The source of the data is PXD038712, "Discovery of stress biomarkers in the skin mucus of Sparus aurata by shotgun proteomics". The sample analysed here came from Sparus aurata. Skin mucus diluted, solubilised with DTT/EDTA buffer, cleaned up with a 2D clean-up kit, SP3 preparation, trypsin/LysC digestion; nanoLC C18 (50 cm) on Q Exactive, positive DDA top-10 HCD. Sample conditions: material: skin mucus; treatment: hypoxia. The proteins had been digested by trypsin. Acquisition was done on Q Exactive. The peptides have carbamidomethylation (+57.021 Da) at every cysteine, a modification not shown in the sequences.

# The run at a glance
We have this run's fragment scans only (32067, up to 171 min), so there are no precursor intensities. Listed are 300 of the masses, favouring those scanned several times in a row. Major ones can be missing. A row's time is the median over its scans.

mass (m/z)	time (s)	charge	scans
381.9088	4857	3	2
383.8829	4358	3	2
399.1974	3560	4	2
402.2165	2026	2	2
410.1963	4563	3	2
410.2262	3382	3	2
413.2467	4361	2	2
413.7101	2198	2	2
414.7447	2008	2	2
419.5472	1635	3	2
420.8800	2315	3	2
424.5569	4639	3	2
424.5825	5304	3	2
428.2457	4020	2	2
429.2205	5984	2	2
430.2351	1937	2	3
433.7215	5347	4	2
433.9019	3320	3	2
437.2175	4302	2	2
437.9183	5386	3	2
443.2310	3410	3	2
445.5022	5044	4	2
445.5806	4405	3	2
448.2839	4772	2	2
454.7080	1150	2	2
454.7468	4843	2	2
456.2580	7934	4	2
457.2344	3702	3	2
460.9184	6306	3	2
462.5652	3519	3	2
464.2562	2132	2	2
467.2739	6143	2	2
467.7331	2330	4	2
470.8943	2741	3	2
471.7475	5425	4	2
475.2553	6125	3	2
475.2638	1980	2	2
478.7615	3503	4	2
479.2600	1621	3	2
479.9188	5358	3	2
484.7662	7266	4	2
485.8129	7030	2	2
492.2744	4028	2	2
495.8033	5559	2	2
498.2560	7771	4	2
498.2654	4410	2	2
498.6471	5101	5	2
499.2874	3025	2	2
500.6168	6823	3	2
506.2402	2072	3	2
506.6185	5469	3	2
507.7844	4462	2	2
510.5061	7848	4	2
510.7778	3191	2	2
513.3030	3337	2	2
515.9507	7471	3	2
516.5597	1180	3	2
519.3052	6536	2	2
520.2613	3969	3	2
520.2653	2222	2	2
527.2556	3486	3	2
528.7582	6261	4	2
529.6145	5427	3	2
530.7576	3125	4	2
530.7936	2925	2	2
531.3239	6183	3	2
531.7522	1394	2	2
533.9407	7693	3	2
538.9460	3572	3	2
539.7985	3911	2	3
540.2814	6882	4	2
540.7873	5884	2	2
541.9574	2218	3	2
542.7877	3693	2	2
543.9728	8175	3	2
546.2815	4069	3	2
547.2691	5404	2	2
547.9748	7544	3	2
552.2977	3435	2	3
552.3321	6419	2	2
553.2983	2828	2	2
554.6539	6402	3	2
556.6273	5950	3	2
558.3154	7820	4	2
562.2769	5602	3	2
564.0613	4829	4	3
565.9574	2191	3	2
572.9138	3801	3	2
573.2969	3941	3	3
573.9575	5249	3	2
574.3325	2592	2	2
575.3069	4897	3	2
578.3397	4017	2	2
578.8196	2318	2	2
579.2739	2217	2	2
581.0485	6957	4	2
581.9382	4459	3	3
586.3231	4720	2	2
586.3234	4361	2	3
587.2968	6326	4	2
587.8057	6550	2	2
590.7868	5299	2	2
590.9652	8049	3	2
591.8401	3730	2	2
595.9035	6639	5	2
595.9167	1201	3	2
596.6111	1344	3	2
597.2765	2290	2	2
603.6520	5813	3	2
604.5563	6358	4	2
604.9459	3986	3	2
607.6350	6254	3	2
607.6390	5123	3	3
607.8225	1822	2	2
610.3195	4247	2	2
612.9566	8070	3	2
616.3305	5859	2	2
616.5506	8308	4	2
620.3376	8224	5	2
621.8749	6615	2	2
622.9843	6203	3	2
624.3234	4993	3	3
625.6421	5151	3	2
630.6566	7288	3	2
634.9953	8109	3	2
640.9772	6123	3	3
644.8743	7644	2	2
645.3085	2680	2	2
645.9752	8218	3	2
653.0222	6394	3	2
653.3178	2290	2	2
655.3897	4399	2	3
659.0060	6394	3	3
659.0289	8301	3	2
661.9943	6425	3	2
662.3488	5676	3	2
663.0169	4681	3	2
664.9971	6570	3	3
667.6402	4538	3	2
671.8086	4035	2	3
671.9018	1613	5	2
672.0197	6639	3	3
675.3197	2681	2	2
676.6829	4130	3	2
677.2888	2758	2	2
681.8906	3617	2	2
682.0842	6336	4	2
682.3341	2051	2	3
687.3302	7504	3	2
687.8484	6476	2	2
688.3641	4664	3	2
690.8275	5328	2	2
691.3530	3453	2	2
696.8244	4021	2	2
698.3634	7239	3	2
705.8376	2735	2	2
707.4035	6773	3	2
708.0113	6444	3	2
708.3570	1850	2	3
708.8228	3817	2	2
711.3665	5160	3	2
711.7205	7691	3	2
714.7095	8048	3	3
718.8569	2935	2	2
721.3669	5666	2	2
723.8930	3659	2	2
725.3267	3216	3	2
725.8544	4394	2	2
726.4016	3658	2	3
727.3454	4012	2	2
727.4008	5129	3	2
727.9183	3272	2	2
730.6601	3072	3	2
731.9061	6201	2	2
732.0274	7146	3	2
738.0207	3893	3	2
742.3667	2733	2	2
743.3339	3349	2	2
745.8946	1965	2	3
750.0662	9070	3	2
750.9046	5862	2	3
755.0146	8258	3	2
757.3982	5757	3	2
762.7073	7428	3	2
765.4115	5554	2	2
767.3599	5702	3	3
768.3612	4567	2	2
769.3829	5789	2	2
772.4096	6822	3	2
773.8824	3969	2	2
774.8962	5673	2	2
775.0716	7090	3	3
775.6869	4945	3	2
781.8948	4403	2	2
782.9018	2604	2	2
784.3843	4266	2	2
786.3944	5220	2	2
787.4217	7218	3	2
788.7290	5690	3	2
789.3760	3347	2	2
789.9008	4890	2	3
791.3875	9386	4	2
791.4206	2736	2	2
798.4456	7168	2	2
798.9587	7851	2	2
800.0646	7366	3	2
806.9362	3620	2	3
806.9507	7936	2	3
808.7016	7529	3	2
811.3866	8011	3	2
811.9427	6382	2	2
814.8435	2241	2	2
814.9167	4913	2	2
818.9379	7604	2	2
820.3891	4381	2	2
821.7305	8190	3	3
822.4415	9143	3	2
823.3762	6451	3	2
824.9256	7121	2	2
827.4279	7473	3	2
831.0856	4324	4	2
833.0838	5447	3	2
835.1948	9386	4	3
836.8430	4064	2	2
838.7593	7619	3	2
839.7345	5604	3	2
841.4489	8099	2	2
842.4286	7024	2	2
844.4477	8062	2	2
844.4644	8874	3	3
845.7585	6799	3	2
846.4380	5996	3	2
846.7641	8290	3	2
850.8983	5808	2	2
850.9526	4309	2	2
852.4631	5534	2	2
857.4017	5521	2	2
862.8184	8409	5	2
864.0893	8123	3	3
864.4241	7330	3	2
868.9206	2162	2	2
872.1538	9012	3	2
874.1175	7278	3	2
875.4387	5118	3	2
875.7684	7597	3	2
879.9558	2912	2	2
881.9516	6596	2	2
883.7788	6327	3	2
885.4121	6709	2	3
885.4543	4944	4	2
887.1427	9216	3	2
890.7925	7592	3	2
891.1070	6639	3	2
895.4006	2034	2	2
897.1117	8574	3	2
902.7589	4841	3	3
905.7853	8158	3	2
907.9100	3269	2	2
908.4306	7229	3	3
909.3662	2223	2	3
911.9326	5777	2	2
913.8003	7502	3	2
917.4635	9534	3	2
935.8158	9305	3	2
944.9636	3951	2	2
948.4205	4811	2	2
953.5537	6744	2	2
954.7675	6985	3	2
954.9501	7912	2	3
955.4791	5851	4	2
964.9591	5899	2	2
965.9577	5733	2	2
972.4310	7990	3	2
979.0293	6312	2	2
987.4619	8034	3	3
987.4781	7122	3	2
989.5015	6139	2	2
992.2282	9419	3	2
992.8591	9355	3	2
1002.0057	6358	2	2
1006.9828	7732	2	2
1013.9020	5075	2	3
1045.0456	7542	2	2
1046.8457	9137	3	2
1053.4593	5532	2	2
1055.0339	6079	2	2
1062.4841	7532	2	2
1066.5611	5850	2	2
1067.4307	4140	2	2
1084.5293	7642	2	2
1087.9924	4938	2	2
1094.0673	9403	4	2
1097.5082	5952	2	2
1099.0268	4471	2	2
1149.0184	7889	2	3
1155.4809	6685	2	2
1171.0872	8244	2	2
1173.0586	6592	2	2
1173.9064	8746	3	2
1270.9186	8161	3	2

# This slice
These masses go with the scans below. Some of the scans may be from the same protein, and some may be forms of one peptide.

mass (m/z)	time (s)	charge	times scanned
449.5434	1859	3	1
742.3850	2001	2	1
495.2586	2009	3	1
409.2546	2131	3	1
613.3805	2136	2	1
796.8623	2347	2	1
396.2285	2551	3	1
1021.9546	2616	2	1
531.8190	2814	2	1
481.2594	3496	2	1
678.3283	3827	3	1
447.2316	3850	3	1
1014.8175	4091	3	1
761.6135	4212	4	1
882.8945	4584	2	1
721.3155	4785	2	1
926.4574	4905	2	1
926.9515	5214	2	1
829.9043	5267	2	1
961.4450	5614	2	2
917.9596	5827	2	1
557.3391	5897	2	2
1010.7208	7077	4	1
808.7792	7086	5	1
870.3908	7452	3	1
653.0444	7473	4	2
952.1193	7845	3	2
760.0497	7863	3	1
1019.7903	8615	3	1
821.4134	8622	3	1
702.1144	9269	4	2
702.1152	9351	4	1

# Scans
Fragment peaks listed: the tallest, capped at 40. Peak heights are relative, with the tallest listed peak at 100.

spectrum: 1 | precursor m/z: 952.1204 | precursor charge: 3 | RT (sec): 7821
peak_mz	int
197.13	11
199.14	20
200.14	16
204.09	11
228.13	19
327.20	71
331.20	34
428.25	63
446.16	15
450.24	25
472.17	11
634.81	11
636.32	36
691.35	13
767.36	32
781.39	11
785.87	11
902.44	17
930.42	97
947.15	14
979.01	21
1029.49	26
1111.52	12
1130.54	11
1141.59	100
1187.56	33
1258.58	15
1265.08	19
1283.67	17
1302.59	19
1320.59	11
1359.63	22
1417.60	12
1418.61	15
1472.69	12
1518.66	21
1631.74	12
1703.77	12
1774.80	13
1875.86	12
Candidates, best first:
  VVQVSAGDSHTAALTDDGTVYMWGAFR	99%
Fragment matches: y7 at 930.42, b3 at 327.20, y5 at 636.32, y10 at 1187.56, y6 at 767.36, y8 at 1029.49, y4 at 450.24, y13 at 1518.66, b2 at 199.14, internal VQ at 228.13, y11 at 1302.59, internal VQ-CO at 200.14, b25-NH3^2+ at 1258.58, y12 isotope at 1418.61, y12 at 1417.60, y14 at 1631.74, y9 at 1130.54

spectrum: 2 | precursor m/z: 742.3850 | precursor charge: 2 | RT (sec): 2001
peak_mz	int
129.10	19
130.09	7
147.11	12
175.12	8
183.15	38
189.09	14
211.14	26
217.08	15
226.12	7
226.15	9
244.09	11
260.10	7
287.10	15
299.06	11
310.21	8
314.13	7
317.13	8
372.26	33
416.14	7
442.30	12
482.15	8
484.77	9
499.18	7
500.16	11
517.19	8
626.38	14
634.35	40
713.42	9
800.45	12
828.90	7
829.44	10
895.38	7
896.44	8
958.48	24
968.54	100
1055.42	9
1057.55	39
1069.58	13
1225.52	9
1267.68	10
Candidates, best first:
  SEPIVEDVQDPKK	99%
Fragment matches: y11^2+ at 634.35, y9 at 1057.55, y3 at 372.26, y8 at 958.48, y1-H2O at 129.10, b2 at 217.08, a2 at 189.09, y1 at 147.11, y7 at 829.44, y11 at 1267.68, internal PIV at 310.21, b3 at 314.13, y1-NH3 at 130.09
Looks chimeric with: DGNETPASSPSPVVK, charge 2, m/z 742.86; its peaks: b3 at 287.10, b4 at 416.14, y4 at 442.30, b5 at 517.19, y6 at 626.38, y7 at 713.42, y8 at 800.45, y10 at 968.54, y11 at 1069.58

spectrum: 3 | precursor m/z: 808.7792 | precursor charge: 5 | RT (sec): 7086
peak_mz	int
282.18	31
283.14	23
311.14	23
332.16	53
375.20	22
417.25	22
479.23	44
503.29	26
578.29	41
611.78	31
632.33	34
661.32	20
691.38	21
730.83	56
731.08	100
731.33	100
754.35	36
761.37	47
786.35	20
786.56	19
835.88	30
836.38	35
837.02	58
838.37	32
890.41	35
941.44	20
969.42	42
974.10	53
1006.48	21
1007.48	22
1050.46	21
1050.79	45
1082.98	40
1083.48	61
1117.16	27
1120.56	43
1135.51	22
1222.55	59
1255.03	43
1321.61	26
Candidates, best first:
  IPAYFVTVNDPSVKPGEDMDGHYWVSGSTEEEAREK	90%
Fragment matches: y29^3+ at 1083.48, y11 at 1222.55, y22^3+ at 837.02, internal PAY at 332.16, y26^3+ at 974.10, y6 at 761.37, y28^3+ isotope at 1050.79, internal PAYF at 479.23, b10 at 1120.56, y22^2+ at 1255.03, internal PAYFV at 578.29, y13^2+ at 754.35, y7 at 890.41, y14^2+ isotope at 836.38, y5 at 632.33, b3 at 282.18, y11^2+ at 611.78, y14^2+ at 835.88, y30^3+ at 1117.16, y4 at 503.29, y12 at 1321.61, internal YF at 311.14, internal YF-CO at 283.14, y10 at 1135.51, y28^3+ at 1050.46, b6 at 691.38

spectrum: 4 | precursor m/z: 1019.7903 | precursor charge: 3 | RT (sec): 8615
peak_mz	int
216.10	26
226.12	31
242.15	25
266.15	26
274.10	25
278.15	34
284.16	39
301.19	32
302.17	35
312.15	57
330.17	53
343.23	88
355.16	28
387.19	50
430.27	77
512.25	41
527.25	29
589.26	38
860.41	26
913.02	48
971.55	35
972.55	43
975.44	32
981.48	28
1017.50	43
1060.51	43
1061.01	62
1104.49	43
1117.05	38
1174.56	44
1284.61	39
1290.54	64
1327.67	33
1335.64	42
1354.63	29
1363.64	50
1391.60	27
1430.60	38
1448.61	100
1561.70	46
Candidates, best first:
  EGSVYAWGMGTN[Deamidated]LQLGTGEEDDEWSPVK at M+1	50%
  EGSVYAWGMGTNLQLGTGEEDDEWSPVK at M+2	35%
  EGSVYAWGMGTNLQ[Deamidated]LGTGEEDDEWSPVK at M+1	5%
The extra dalton could be deamidation or an isotope peak.
Fragment matches (top candidate): y13 at 1448.61, y3 at 343.23, y4 at 430.27, y11 at 1290.54, internal TN[Deamidated]L-H2O at 312.15, internal TN[Deamidated]L at 330.17, internal GTN[Deamidated]L at 387.19, y14 at 1561.70, y9 at 1104.49, internal SPV at 284.16, b6-H2O at 589.26, y13-H2O at 1430.60, y8 at 975.44, b4-H2O at 355.16, y12 at 1391.60, internal SPV-H2O at 266.15, internal GTG at 216.10, y7 at 860.41, b3 at 274.10

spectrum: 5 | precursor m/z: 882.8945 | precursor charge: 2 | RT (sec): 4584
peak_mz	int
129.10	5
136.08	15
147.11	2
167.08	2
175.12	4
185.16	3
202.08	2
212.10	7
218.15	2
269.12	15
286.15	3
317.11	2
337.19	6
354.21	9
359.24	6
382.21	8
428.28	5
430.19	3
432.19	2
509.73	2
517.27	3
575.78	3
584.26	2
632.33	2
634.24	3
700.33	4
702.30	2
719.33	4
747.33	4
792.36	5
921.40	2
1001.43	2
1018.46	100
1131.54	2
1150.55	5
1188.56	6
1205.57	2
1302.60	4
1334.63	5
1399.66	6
Candidates, best first:
  SDYPNGIPECGTDALR	99%
Fragment matches: y9 at 1018.46, internal PNG at 269.12, Y immonium at 136.08, internal PNGI at 382.21, internal PN at 212.10, y11 at 1188.56, y13 at 1399.66, y3 at 359.24, y7 at 792.36, y1 at 175.12, b7 at 747.33, a7 at 719.33, y13^2+ at 700.33, y12 at 1302.60, b6 at 634.24, y9^2+ at 509.73, y10 at 1131.54, y9-NH3 at 1001.43, internal YPNG at 432.19, y6 at 632.33, y8 at 921.40

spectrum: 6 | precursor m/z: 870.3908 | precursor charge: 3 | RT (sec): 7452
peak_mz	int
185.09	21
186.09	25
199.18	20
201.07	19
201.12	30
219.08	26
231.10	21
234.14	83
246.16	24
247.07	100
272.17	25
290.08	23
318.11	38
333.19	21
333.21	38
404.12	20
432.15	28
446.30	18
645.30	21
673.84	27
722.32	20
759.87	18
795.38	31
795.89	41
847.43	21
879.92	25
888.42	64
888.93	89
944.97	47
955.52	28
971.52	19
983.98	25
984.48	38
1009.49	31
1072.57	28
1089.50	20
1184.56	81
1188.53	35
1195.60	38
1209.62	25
Candidates, best first:
  MDANCEIWAGDHHTSFSGFLVSK	99%
Fragment matches: b2 at 247.07, y16^2+ isotope at 888.93, y2 at 234.14, y16^2+ at 888.42, y17^2+ at 944.97, y15^2+ isotope at 795.89, b3 at 318.11, y3 at 333.21, y15^2+ at 795.38, y18^2+ at 1009.49, y10 at 1072.57, b4 at 432.15, y12^2+ at 673.84, a2 at 219.08, y11 at 1209.62, y16-NH3^2+ at 879.92, internal AN at 186.09, internal CE at 290.08, y19^2+ at 1089.50, internal NCE at 404.12, y9 at 971.52, y14^2+ at 759.87, y4 at 446.30

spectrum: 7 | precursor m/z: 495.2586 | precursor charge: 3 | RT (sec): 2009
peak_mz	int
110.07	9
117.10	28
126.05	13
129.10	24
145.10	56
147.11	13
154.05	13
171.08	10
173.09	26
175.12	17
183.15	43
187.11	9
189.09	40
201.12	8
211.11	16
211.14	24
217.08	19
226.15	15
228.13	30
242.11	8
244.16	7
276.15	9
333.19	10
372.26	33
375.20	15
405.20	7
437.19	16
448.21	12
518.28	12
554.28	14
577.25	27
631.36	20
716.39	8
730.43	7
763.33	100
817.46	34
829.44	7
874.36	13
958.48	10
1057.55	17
The same neutral mass as scan 2, in a different charge state and at about the same time. Recurring here: that scan's b2, y1, y3, y7, y8 and y9.
Candidates, best first:
  SEPIVEDVQDPKK	98%
Fragment matches: a2 at 189.09, y3 at 372.26, y1-H2O at 129.10, b2 at 217.08, y9 at 1057.55, y1 at 147.11, y8 at 958.48, y7 at 829.44

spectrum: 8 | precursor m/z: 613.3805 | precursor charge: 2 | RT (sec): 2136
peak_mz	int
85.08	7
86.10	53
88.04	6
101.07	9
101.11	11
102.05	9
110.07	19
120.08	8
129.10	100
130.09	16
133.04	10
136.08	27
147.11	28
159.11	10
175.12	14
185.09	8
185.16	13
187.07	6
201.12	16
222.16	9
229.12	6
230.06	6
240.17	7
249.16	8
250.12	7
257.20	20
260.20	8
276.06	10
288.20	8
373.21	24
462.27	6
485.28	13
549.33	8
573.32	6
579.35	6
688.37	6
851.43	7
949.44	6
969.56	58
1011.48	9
Candidates, best first:
  KKPSLVSLPEK	99%
Fragment matches: y1-H2O at 129.10, y9 at 969.56, L/I immonium at 86.10, y1 at 147.11, y3 at 373.21, b2 at 257.20, internal SL at 201.12, y1-NH3 at 130.09, y9^2+ at 485.28, a1 at 101.11, E immonium at 102.05, y10^2+ at 549.33, internal PS at 185.09, b2-NH3 at 240.17, y5 at 573.32

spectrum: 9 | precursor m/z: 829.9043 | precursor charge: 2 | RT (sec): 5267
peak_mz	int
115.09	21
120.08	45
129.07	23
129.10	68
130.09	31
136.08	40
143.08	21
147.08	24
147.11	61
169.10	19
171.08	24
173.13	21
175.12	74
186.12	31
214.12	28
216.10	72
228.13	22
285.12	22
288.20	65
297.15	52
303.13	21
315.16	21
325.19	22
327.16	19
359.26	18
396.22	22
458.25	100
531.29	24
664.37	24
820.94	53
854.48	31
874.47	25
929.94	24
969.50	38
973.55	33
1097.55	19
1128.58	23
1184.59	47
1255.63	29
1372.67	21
Candidates, best first:
  TNSTASQDSGGFFLVK	99%
Fragment matches: b2 at 216.10, y1-H2O at 129.10, y1 at 147.11, y11 at 1184.59, F immonium at 120.08, y9 at 969.50, y8 at 854.48, y1-NH3 at 130.09, y12 at 1255.63, b3-H2O at 285.12, b3 at 303.13, y10 at 1097.55, y3 at 359.26

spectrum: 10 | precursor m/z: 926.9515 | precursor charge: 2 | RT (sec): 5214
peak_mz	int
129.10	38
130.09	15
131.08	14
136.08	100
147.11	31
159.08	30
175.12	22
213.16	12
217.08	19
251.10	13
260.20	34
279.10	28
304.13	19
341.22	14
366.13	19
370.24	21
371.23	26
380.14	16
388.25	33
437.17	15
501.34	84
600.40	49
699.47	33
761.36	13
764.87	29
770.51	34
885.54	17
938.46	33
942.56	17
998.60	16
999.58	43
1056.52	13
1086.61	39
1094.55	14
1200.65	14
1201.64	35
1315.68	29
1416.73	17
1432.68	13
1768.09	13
Candidates, best first:
  ASYDTNDSGGN[Deamidated]AVVLQLK	99%
Fragment matches: Y immonium at 136.08, y4 at 501.34, y5 at 600.40, y10 at 999.58, y11 at 1086.61, y1-H2O at 129.10, y12 at 1201.64, y7 at 770.51, y2 at 260.20, y6 at 699.47, y3 at 388.25, y1 at 147.11, b2 at 159.08, y13 at 1315.68, internal YD at 279.10, y3-NH3 at 371.23, y3-H2O at 370.24, internal DT at 217.08, internal SYD at 366.13, b3-H2O at 304.13, y9 at 942.56, y14 at 1416.73, y8 at 885.54, internal YDT at 380.14, b4 at 437.17, y1-NH3 at 130.09, internal VLQ at 341.22, a2 at 131.08, internal SY at 251.10, internal VL at 213.16

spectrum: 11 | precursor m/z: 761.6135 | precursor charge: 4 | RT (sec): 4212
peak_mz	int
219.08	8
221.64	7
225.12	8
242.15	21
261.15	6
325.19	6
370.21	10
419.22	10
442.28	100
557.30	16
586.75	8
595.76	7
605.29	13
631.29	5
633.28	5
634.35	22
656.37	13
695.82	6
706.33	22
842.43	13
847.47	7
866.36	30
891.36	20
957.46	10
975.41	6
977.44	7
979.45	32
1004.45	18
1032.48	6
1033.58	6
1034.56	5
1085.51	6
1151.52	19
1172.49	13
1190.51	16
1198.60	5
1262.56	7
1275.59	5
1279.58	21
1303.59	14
Candidates, best first:
  LPNIHAQQGNSCTSEHALQN[Deamidated]GEVDPAVR	90%
Fragment matches: y4 at 442.28, y5 at 557.30, y24^2+ at 1303.59, y8 at 842.43, y6 at 656.37, y9 at 957.46, y4^2+ at 221.64, y10 at 1085.51, b3 at 325.19, y11 at 1198.60

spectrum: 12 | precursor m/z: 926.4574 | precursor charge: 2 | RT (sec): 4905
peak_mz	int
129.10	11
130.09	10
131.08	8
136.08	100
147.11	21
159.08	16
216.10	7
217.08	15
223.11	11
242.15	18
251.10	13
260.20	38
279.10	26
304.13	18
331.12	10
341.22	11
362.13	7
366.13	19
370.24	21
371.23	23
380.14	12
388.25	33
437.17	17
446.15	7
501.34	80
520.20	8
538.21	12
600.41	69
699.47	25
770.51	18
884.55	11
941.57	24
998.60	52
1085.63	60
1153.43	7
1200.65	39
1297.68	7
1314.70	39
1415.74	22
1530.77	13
Compared with scan 10, this peptide measures about 0.99 Da lighter. Shared peaks include scan 10's b4, y1, y2, y3, y4, y5, y6 and y7. Moved by the same mass: scan 10's y8 to 884.55, y9 to 941.57, y10 to 998.60, y11 to 1085.63, y12 to 1200.65.
Candidates, best first:
  ASYDTNDSGGNAVVLQLK	99%
Fragment matches: Y immonium at 136.08, y4 at 501.34, y5 at 600.41, y11 at 1085.63, y10 at 998.60, y12 at 1200.65, y13 at 1314.70, y2 at 260.20, y3 at 388.25, internal YD at 279.10, y6 at 699.47, y9 at 941.57, y3-NH3 at 371.23, y14 at 1415.74, y3-H2O at 370.24, y1 at 147.11, internal SYD at 366.13, y7 at 770.51, internal LQ at 242.15, b3-H2O at 304.13, b4 at 437.17, b2 at 159.08, internal DT at 217.08, internal SY at 251.10, y15 at 1530.77, b5 at 538.21, internal YDT at 380.14, y1-H2O at 129.10, internal SY-CO at 223.11, y8 at 884.55, internal VLQ at 341.22, y1-NH3 at 130.09, internal DTN at 331.12, a2 at 131.08, b5-H2O at 520.20, internal DTND at 446.15, internal YDT-H2O at 362.13, y13-NH3 at 1297.68, b12 at 1153.43, internal TN at 216.10

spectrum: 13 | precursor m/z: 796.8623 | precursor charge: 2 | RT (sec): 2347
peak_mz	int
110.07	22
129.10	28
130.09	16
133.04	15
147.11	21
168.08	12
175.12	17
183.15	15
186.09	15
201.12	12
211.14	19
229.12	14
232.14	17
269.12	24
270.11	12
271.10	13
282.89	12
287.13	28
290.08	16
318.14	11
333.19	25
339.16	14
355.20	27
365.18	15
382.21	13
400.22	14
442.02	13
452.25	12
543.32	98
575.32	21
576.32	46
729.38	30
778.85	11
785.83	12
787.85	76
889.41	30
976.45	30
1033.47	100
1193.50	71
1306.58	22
Candidates, best first:
  QGTLCGSCGEPITGR	99%
Fragment matches: y10 at 1033.47, y5 at 543.32, parent-H2O^2+ at 787.85, y11 at 1193.50, y8 at 889.41, y7 at 729.38, y9 at 976.45, b3 at 287.13, y3 at 333.19, b3-H2O at 269.12, y12 at 1306.58, internal PI at 211.14, y2 at 232.14, y1 at 175.12, internal PI-CO at 183.15, C(cam) immonium at 133.04, b2 at 186.09, b4 at 400.22, b4-H2O at 382.21, b3-NH3 at 270.11, b2-H2O at 168.08

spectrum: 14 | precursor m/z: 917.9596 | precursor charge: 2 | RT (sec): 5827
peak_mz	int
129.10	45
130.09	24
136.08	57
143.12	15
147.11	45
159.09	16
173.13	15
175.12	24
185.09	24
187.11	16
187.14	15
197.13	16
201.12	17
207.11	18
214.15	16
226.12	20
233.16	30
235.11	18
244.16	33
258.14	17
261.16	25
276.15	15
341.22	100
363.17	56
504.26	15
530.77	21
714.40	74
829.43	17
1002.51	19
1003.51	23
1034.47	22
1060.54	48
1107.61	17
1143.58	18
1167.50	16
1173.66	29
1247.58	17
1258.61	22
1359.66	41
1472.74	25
Candidates, best first:
  YAQLTDSNLDPIEVEK	99%
Fragment matches: y6 at 714.40, Y immonium at 136.08, b3 at 363.17, y1 at 147.11, y1-H2O at 129.10, y12 at 1359.66, y13 at 1472.74, y1-NH3 at 130.09, y11 at 1258.61, a2 at 207.11, y10 at 1143.58, b2 at 235.11, y7 at 829.43, y2-H2O at 258.14, y4 at 504.26, y2 at 276.15

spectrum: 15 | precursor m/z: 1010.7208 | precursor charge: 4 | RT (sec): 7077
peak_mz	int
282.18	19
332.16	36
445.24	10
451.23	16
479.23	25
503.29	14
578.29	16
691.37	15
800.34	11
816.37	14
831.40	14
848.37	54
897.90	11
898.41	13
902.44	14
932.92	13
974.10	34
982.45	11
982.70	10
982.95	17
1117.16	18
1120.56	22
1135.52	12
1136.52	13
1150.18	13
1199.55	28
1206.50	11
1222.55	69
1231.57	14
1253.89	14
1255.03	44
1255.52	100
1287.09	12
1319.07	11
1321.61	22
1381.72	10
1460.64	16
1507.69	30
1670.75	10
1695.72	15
Same neutral mass as scan 3, at another charge and at about the same time. The peaks in common include that scan's b10, y4, y10, y11, y12, y22^2+, y26^3+ and y30^3+.
Candidates, best first:
  IPAYFVTVNDPSVKPGEDMDGHYWVSGSTEEEAREK	90%
Fragment matches: y22^2+ isotope at 1255.52, y11 at 1222.55, y22^2+ at 1255.03, internal PAY at 332.16, y26^3+ at 974.10, y13 at 1507.69, internal PAYF at 479.23, y12 at 1321.61, b10 at 1120.56, b3 at 282.18, y30^3+ at 1117.16, y35^4+ 2nd isotope at 982.95, internal PAYFV at 578.29, y26^2+ at 1460.64, b6 at 691.37, y4 at 503.29, y31^3+ at 1150.18, y16^2+ at 932.92, y10 isotope at 1136.52, y10 at 1135.52, y35^4+ at 982.45, y23^2+ at 1319.07, y21^2+ at 1206.50, y35^4+ isotope at 982.70, b4 at 445.24, y14 at 1670.75

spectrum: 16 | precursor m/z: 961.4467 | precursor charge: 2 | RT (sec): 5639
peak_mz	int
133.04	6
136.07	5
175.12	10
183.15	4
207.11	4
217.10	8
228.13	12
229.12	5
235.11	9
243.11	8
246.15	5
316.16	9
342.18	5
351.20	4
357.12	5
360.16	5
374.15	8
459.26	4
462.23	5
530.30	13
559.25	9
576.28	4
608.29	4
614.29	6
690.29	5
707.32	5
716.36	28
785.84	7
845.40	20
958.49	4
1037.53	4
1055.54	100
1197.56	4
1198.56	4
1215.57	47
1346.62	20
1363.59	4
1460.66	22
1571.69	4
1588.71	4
Candidates, best first:
  FSVQNMCPIEGEANVAR	99%
Fragment matches: y10 at 1055.54, y11 at 1215.57, y7 at 716.36, y13 at 1460.66, y12 at 1346.62, y8 at 845.40, y5 at 530.30, internal VQ at 228.13, y1 at 175.12, b5-NH3 at 559.25, b3-H2O at 316.16, b2 at 235.11, internal QNM at 374.15, internal QN at 243.11, b2-H2O at 217.10, C(cam) immonium at 133.04, y2 at 246.15, b6 at 707.32, b6-NH3 at 690.29, b4 at 462.23, internal VQN at 342.18, y9 at 958.49, a2 at 207.11, y14 at 1588.71, y14-NH3 at 1571.69, y11^2+ at 608.29, b5 at 576.28, y11-NH3 at 1198.56, y11-H2O at 1197.56, y10-H2O at 1037.53, y4 at 459.26

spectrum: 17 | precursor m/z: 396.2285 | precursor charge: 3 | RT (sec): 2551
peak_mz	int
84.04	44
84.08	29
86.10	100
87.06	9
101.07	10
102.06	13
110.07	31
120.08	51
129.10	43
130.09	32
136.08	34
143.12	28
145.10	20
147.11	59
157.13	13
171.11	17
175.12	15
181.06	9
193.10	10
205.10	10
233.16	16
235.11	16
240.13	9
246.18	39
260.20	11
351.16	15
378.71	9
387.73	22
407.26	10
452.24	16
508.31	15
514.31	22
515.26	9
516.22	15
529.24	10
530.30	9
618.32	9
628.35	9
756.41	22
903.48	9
Candidates, best first:
  VALFGANPNRK	99%
Fragment matches: L/I immonium at 86.10, y1 at 147.11, F immonium at 120.08, y1-H2O at 129.10, y1-NH3 at 130.09, K-NH3 immonium at 84.08, a2 at 143.12, y7 at 756.41, y4 at 514.31, b2 at 171.11, y8^2+ at 452.24, internal FG at 205.10, N immonium at 87.06, y7^2+ at 378.71, y8 at 903.48, y5 at 628.35

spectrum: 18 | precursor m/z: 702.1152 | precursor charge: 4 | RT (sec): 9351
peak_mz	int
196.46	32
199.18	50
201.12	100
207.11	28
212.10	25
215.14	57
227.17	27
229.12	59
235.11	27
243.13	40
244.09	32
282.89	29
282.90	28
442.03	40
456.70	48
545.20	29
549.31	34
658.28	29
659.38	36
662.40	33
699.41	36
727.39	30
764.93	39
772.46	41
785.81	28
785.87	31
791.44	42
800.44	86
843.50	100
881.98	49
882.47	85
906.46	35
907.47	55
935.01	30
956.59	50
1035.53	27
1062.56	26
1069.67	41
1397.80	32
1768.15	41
Candidates, best first:
  PNMSDLGQSLYAMAEQLIALENRLK	99%
Fragment matches: y7 at 843.50, y14^2+ at 800.44, y15^2+ isotope at 882.47, y8 at 956.59, y15^2+ at 881.98, y14-H2O^2+ at 791.44, y6 at 772.46, y9 at 1069.67, y13^2+ at 764.93, y5 at 659.38, y12^2+ at 699.41, y12 at 1397.80, b6 at 658.28, b5 at 545.20, b2 at 212.10

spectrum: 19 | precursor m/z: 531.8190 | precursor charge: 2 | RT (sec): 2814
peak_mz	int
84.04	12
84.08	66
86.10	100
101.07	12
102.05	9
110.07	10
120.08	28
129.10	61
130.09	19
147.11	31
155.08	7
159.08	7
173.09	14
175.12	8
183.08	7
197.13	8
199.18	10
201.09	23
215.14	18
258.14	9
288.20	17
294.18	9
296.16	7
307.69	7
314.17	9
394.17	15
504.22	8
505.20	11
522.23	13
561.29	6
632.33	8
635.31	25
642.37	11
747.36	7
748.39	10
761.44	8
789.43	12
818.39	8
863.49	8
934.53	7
Candidates, best first:
  KATNLQLFK	99%
Fragment matches: L/I immonium at 86.10, K-NH3 immonium at 84.08, y1-H2O at 129.10, y1 at 147.11, F immonium at 120.08, y1-NH3 at 130.09, Q immonium at 101.07, Q-NH3 immonium at 84.04, y2 at 294.18, y7 at 863.49, y8 at 934.53
Looks chimeric with: ELADAASDLR, charge 2, m/z 530.77; its peaks: y1 at 175.12, y2 at 288.20, b3 at 314.17, y6 at 632.33, y7 at 747.36, y8 at 818.39

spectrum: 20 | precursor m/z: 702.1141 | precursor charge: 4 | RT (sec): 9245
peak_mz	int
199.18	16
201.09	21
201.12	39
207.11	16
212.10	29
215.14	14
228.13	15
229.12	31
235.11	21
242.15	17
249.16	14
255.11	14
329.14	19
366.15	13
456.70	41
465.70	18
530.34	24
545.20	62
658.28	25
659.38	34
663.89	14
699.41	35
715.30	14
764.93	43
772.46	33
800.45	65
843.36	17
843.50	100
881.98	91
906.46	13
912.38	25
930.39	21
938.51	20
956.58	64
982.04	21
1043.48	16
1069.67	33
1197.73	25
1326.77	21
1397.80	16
Same precursor as scan 18, but 2 min earlier. Shared peaks include that scan's y7, y8, y9, y12, y12^2+, y13^2+, y14^2+ and y15^2+.
Candidates, best first:
  PNMSDLGQSLYAMAEQLIALENRLK	99%
Fragment matches: y7 at 843.50, y15^2+ at 881.98, y14^2+ at 800.45, y8 at 956.58, b5 at 545.20, y13^2+ at 764.93, internal SL at 201.12, y12^2+ at 699.41, y5 at 659.38, y9 at 1069.67, y6 at 772.46, internal DL at 229.12, b2 at 212.10, b6 at 658.28, y10 at 1197.73, b9-H2O at 912.38, y4 at 530.34, b9 at 930.39, y17^2+ at 982.04, internal AE at 201.09, internal YA at 235.11, y11 at 1326.77, y16^2+ at 938.51, internal AEQ at 329.14, internal QL at 242.15, b8 at 843.36, internal YA-CO at 207.11, b10 at 1043.48, y12 at 1397.80, y11^2+ at 663.89, b7 at 715.30, internal YAM at 366.15

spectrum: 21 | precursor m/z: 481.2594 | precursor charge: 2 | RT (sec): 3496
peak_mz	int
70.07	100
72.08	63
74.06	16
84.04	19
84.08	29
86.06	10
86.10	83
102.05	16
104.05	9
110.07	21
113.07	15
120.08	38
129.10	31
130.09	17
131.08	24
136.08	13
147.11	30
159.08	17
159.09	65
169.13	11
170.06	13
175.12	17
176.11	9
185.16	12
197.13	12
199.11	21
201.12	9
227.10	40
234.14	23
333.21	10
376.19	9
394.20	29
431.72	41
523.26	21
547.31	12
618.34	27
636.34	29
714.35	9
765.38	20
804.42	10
Candidates, best first:
  VPEIFSNR	99%
Fragment matches: P immonium at 70.07, L/I immonium at 86.10, V immonium at 72.08, y7^2+ at 431.72, internal PE at 227.10, F immonium at 120.08, y5 at 636.34, y4 at 523.26, internal PE-CO at 199.11, y6 at 765.38, E-H2O immonium at 84.04, y1 at 175.12, E immonium at 102.05, b2 at 197.13, a2 at 169.13, y3 at 376.19
Looks chimeric with: GTWADVVSK, charge 2, m/z 481.75; its peaks: y1 at 147.11, b2 at 159.08, y2 at 234.14, y3 at 333.21, y5 at 547.31, y6 at 618.34, y7 at 804.42

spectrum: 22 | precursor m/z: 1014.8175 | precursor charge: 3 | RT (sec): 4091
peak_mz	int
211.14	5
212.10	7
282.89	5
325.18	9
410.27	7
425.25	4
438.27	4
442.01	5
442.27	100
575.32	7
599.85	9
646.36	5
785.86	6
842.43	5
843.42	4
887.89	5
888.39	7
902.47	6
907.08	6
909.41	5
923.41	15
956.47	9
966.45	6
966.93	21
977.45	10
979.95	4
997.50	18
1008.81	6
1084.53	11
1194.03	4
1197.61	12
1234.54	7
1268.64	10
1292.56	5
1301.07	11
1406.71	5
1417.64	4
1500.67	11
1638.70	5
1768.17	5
Against scan 11, this peptide measures about 0.99 Da lighter. Shared peaks include that scan's b3, y4 and y8. Moved by the same mass: that scan's y9 to 956.47, y10 to 1084.53, y11 to 1197.61.
Candidates, best first:
  LPNIHAQQGNSCTSEHALQNGEVDPAVR	90%
Fragment matches: y4 at 442.27, b17^2+ at 923.41, y11 at 1197.61, b24^2+ at 1301.07, y10 at 1084.53, y12 at 1268.64, b3 at 325.18, y9 at 956.47, b16^2+ isotope at 888.39, y23^2+ at 1234.54, internal PN at 212.10, b5 at 575.32, a4 at 410.27, parent-H2O^3+ at 1008.81, b8 at 902.47, b24-NH3^2+ at 1292.56, b16^2+ at 887.89, b6 at 646.36, y8 at 842.43, b2 at 211.14, y4-NH3 at 425.25, b22^2+ at 1194.03, b4 at 438.27, b18^2+ at 979.95

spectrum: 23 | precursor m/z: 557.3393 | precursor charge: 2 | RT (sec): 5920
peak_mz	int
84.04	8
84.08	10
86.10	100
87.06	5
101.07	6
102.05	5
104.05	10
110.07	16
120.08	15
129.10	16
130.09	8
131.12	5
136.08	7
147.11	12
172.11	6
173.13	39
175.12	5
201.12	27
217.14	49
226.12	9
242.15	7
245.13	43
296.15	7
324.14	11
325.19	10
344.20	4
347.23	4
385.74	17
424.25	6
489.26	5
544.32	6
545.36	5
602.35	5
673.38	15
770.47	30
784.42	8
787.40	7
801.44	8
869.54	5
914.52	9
Candidates, best first:
  MLVPQVVSLK	99%
Fragment matches: L/I immonium at 86.10, a2 at 217.14, b2 at 245.13, internal SL-CO at 173.13, y7 at 770.47, internal SL at 201.12, y7^2+ at 385.74, y1-H2O at 129.10, y1 at 147.11, internal VPQ at 325.19, M immonium at 104.05, K-NH3 immonium at 84.08, internal PQ at 226.12, y1-NH3 at 130.09, Q-NH3 immonium at 84.04, Q immonium at 101.07, internal VPQV at 424.25, y8 at 869.54, y5 at 545.36, b3 at 344.20, y3 at 347.23

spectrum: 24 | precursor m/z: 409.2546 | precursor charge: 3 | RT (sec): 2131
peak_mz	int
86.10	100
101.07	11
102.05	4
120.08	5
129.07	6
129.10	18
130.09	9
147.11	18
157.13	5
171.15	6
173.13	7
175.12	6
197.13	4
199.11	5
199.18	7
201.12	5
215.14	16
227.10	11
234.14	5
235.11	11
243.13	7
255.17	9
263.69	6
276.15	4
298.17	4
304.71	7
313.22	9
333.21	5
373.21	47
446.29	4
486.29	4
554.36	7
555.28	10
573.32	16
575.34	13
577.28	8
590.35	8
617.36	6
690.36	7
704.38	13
The same neutral mass as scan 8, in a different charge state and at about the same time. Recurring here: that scan's y1, y3 and y5.
Candidates, best first:
  KKPSLVSLPEK	99%
Fragment matches: L/I immonium at 86.10, y3 at 373.21, b2^2+ at 129.10, y1 at 147.11, y5 at 573.32, internal PE at 227.10, y1-NH3 at 130.09, b5 at 554.36, internal SL-CO at 173.13, internal PE-CO at 199.11, internal SL at 201.12, y2 at 276.15, y4 at 486.29, internal PSL at 298.17, E immonium at 102.05

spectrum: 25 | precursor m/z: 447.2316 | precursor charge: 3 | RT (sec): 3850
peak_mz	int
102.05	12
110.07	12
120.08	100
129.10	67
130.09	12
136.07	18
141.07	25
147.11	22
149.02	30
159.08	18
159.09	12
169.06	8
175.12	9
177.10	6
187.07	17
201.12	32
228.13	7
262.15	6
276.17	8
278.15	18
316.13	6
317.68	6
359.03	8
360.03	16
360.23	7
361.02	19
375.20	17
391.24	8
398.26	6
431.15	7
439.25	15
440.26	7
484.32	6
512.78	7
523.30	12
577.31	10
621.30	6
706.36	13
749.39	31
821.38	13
Candidates, best first:
  [Gln->pyro-Glu]-QGFFKPEYGRK	99%
Fragment matches: F immonium at 120.08, y1-H2O at 129.10, y6 at 749.39, a2 at 141.07, y1 at 147.11, Y immonium at 136.07, y6^2+ at 375.20, y7^2+ at 439.25, y4 at 523.30, y1-NH3 at 130.09, E immonium at 102.05, y9-H2O^2+ at 577.31, internal FK at 276.17, b2 at 169.06, y8^2+ at 512.78, y3 at 360.23, b3 at 316.13, y4^2+ at 262.15

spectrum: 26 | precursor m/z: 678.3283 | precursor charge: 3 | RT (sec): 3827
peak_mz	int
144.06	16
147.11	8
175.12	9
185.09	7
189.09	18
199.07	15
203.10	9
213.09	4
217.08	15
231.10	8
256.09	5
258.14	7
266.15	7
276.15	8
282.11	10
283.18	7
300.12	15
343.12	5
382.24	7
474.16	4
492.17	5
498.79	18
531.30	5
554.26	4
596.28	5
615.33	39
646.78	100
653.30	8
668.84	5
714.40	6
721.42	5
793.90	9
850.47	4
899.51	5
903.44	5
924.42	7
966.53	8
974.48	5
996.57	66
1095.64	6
Candidates, best first:
  DTTESGSEMVPGKVPLEEK	99%
Fragment matches: y9 at 996.57, y5 at 615.33, a2 at 189.09, y9^2+ at 498.79, b2-H2O at 199.07, b2 at 217.08, b3-H2O at 300.12, y15^2+ at 793.90, y3^2+ at 203.10, y1 at 147.11, internal TE at 231.10, y2 at 276.15, internal PGK at 283.18, y2-H2O at 258.14, internal VPGK at 382.24, y6 at 714.40, y10 at 1095.64, y8 at 899.51, internal TE-H2O at 213.09

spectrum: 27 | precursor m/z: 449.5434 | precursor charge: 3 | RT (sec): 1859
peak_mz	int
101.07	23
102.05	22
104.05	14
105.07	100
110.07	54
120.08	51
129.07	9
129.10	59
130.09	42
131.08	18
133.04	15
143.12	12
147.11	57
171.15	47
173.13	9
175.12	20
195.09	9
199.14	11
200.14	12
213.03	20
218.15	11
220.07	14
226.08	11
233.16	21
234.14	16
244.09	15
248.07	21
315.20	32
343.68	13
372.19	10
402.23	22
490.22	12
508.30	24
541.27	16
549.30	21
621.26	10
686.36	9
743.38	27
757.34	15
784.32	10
Candidates, best first:
  SCENLGHFSPAK	99%
Fragment matches: y1-H2O at 129.10, y1 at 147.11, H immonium at 110.07, F immonium at 120.08, y1-NH3 at 130.09, y3 at 315.20, y7 at 743.38, E immonium at 102.05, y4 at 402.23, b2 at 248.07, y5 at 549.30, y10-H2O^2+ at 541.27, internal EN at 244.09, C(cam) immonium at 133.04, a2 at 220.07, y6^2+ at 343.68, y2-H2O at 200.14, internal EN-H2O at 226.08, y2 at 218.15, y7^2+ at 372.19, y6 at 686.36, internal GH at 195.09

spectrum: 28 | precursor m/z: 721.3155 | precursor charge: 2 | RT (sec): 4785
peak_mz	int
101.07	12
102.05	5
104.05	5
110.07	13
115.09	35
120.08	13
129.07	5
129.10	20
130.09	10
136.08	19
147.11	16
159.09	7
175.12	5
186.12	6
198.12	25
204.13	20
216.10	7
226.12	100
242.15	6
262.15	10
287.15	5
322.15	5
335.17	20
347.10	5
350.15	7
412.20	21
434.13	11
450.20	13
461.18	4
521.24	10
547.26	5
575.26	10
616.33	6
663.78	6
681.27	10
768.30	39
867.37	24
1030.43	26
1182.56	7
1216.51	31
Candidates, best first:
  PQWYVSCADMGK	99%
Fragment matches: b2 at 226.12, y7 at 768.30, y10 at 1216.51, y9 at 1030.43, a2 at 198.12, y8 at 867.37, b3 at 412.20, y1-H2O at 129.10, y2 at 204.13, y3 at 335.17, Y immonium at 136.08, y1 at 147.11, y4 at 450.20, Q immonium at 101.07, internal SCAD at 434.13, y6 at 681.27, y1-NH3 at 130.09, y5 at 521.24, b4 at 575.26, internal WY at 350.15, W immonium at 159.09, y2-H2O at 186.12, y11-H2O^2+ at 663.78, internal WY-CO at 322.15, internal CAD at 347.10, a4 at 547.26, M immonium at 104.05

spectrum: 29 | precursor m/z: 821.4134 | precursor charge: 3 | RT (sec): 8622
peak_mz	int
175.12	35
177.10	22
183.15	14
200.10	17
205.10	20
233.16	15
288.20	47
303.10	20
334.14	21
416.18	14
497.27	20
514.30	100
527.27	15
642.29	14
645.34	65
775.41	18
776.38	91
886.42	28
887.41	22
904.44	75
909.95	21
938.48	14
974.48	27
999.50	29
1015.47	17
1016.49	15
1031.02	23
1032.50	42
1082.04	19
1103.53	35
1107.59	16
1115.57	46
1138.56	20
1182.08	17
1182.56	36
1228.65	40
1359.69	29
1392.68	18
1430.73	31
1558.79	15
Candidates, best first:
  VSNTLESRLDLMAQQMMPEIR	99%
Fragment matches: y4 at 514.30, y6 at 776.38, y7 at 904.44, y5 at 645.34, y2 at 288.20, b10 at 1115.57, y8 at 1032.50, b11 at 1228.65, y1 at 175.12, y9 at 1103.53, b13 at 1430.73, b12 at 1359.69, y7-H2O at 886.42, y16^2+ at 974.48, y17^2+ at 1031.02, y7-NH3 at 887.41, y15^2+ at 909.95, b5-H2O at 497.27, y19^2+ at 1138.56, internal AQ at 200.10, y8-NH3 at 1015.47, y20^2+ at 1182.08, b14 at 1558.79

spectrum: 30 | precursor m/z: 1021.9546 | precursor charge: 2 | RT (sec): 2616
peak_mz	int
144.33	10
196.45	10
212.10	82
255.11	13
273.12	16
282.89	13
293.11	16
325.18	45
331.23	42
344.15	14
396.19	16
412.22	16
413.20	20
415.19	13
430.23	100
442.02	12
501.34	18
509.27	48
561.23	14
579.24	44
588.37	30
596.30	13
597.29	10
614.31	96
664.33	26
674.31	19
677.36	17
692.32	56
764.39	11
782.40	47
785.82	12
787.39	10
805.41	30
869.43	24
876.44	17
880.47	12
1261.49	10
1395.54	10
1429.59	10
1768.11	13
Candidates, best first:
  GSQAANQDNSSNSPAPSPNLS	90%
Fragment matches: y4 at 430.23, y6 at 614.31, internal PSPNL at 509.27, y8 at 782.40, internal PNL at 325.18, y9 at 869.43, y4-NH3 at 413.20, b3 at 273.12, y4-H2O at 412.22, internal PSPN at 396.19, b4 at 344.15, y6-H2O at 596.30, b3-H2O at 255.11, b5 at 415.19, y8-H2O at 764.39, b15 at 1429.59, b13 at 1261.49, y6-NH3 at 597.29

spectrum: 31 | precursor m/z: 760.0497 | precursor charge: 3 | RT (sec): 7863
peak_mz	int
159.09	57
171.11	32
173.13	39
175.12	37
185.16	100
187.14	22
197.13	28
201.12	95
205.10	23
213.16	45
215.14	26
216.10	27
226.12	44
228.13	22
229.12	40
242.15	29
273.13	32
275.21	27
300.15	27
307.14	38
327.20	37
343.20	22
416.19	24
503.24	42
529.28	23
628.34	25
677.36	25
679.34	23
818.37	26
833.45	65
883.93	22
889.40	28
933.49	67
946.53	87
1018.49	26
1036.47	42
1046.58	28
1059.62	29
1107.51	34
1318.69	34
Candidates, best first:
  LVNWSCSLNSAISDIEVDKK	90%
Fragment matches: a2 at 185.16, y8 at 933.49, W immonium at 159.09, b2 at 213.16, b3 at 327.20, y12 at 1318.69, y9 at 1046.58, y2 at 275.21, internal VDK at 343.20

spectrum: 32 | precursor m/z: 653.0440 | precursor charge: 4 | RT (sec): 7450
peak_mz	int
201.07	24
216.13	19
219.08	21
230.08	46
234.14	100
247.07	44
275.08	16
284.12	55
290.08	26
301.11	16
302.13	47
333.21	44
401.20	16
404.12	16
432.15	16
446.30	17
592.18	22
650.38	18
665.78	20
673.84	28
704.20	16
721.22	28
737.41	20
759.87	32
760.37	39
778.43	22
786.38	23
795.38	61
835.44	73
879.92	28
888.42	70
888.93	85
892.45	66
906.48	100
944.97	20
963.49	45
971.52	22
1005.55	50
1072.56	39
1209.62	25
The same neutral mass as scan 6, at another charge and at about the same time. The peaks in common include scan 6's y9, y10, y11, y12^2+, y14^2+, y15^2+, y16^2+ and y17^2+.
Candidates, best first:
  MDANCEIWAGDHHTSFSGFLVSK	99%
Fragment matches: y2 at 234.14, y16^2+ isotope at 888.93, y16^2+ at 888.42, y15^2+ at 795.38, b2 at 247.07, y3 at 333.21, y14^2+ isotope at 760.37, y10 at 1072.56, y14^2+ at 759.87, y12^2+ at 673.84, b6 at 721.22, internal CE at 290.08, y11 at 1209.62, y15-H2O^2+ at 786.38, b5 at 592.18, y9 at 971.52, a2 at 219.08, y7 at 737.41, y17^2+ at 944.97, y2-H2O at 216.13, y6 at 650.38, y4 at 446.30, b4 at 432.15, b6-NH3 at 704.20, internal DAN at 301.11, internal NCE at 404.12, internal NC at 275.08

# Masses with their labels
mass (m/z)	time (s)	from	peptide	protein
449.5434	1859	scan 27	SCENLGHFSPAK	AIMP2
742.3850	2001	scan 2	SEPIVEDVQDPKK	RCC1
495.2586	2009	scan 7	SEPIVEDVQDPKK	RCC1
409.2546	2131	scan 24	KKPSLVSLPEK	RCC1
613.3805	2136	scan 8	KKPSLVSLPEK	RCC1
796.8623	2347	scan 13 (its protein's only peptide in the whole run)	QGTLCGSCGEPITGR	lpxn (rests on one peptide)
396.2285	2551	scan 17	VALFGANPNRK	atp6v1e1b
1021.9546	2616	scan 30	GSQAANQDNSSNSPAPSPNLS	SEPHS2
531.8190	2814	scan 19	KATNLQLFK	Complement C1q-like protein 4 (A0A671VUV6)
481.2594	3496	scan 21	VPEIFSNR	RCC1
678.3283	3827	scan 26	DTTESGSEMVPGKVPLEEK	RCC1
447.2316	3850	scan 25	[Gln->pyro-Glu]-QGFFKPEYGRK	VARS1
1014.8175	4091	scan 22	LPNIHAQQGNSCTSEHALQNGEVDPAVR	AIMP2
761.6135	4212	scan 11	LPNIHAQQGNSCTSEHALQN[Deamidated]GEVDPAVR	AIMP2
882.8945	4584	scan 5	SDYPNGIPECGTDALR	VARS1
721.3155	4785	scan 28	PQWYVSCADMGK	VARS1
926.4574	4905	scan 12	ASYDTNDSGGNAVVLQLK	a variant or close relative of Complement C1q-like protein 4 (A0A671VUV6)
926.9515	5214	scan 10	ASYDTNDSGGN[Deamidated]AVVLQLK	a variant or close relative of Complement C1q-like protein 4 (A0A671VUV6)
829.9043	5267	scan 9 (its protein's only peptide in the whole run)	TNSTASQDSGGFFLVK	sh3bp1 (rests on one peptide)
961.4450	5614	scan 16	FSVQNMCPIEGEANVAR	AIMP2
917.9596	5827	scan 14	YAQLTDSNLDPIEVEK	VARS1
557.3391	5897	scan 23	MLVPQVVSLK	RCC1
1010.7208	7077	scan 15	IPAYFVTVNDPSVKPGEDMDGHYWVSGSTEEEAREK	VARS1
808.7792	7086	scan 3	IPAYFVTVNDPSVKPGEDMDGHYWVSGSTEEEAREK	VARS1
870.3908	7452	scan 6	MDANCEIWAGDHHTSFSGFLVSK	Complement C1q-like protein 4 (A0A671VUV6)
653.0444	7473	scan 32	MDANCEIWAGDHHTSFSGFLVSK	Complement C1q-like protein 4 (A0A671VUV6)
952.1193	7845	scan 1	VVQVSAGDSHTAALTDDGTVYMWGAFR	RCC1
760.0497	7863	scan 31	LVNWSCSLNSAISDIEVDKK	VARS1
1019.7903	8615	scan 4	EGSVYAWGMGTN[Deamidated]LQLGTGEEDDEWSPVK at M+1 (uncertain)	RCC1
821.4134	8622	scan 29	VSNTLESRLDLMAQQMMPEIR	atp6v1e1b
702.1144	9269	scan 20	PNMSDLGQSLYAMAEQLIALENRLK	Complement C1q-like protein 4 (A0A671VUV6)
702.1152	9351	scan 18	PNMSDLGQSLYAMAEQLIALENRLK	Complement C1q-like protein 4 (A0A671VUV6)

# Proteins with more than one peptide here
- Scans 1, 2, 4, 7, 8, 21, 23, 24 and 26: 7 peptides of Regulator of chromosome condensation 1 (RCC1, A0A671W5U6). These scans cover residues 12-24, 60-70, 104-149, 209-216, 225-234 and 366-393 of its 424 residues.
- Scans 3, 5, 14, 15, 25, 28 and 31: 6 peptides of Valine--tRNA ligase (VARS1, A0A671YKS2). These scans cover residues 325-335, 483-502, 683-694, 738-773, 893-908 and 915-930 of its 1277 residues.
- Scans 6, 10, 12, 18, 19, 20 and 32: 4 peptides of Complement C1q-like protein 4 (LOC115589657, A0A671VUV6) or of its close relatives.
- Scans 11, 16, 22 and 27: 3 peptides of Aminoacyl tRNA synthetase complex interacting multifunctional protein 2 (AIMP2, A0A671XE01). These scans cover residues 25-52, 202-218 and 308-319 of its 323 residues.
- Scans 17 and 29: 2 peptides of ATPase H+ transporting V1 subunit E1b (atp6v1e1b, A0A671VVI6). These scans cover residues 232-263 of its 266 residues.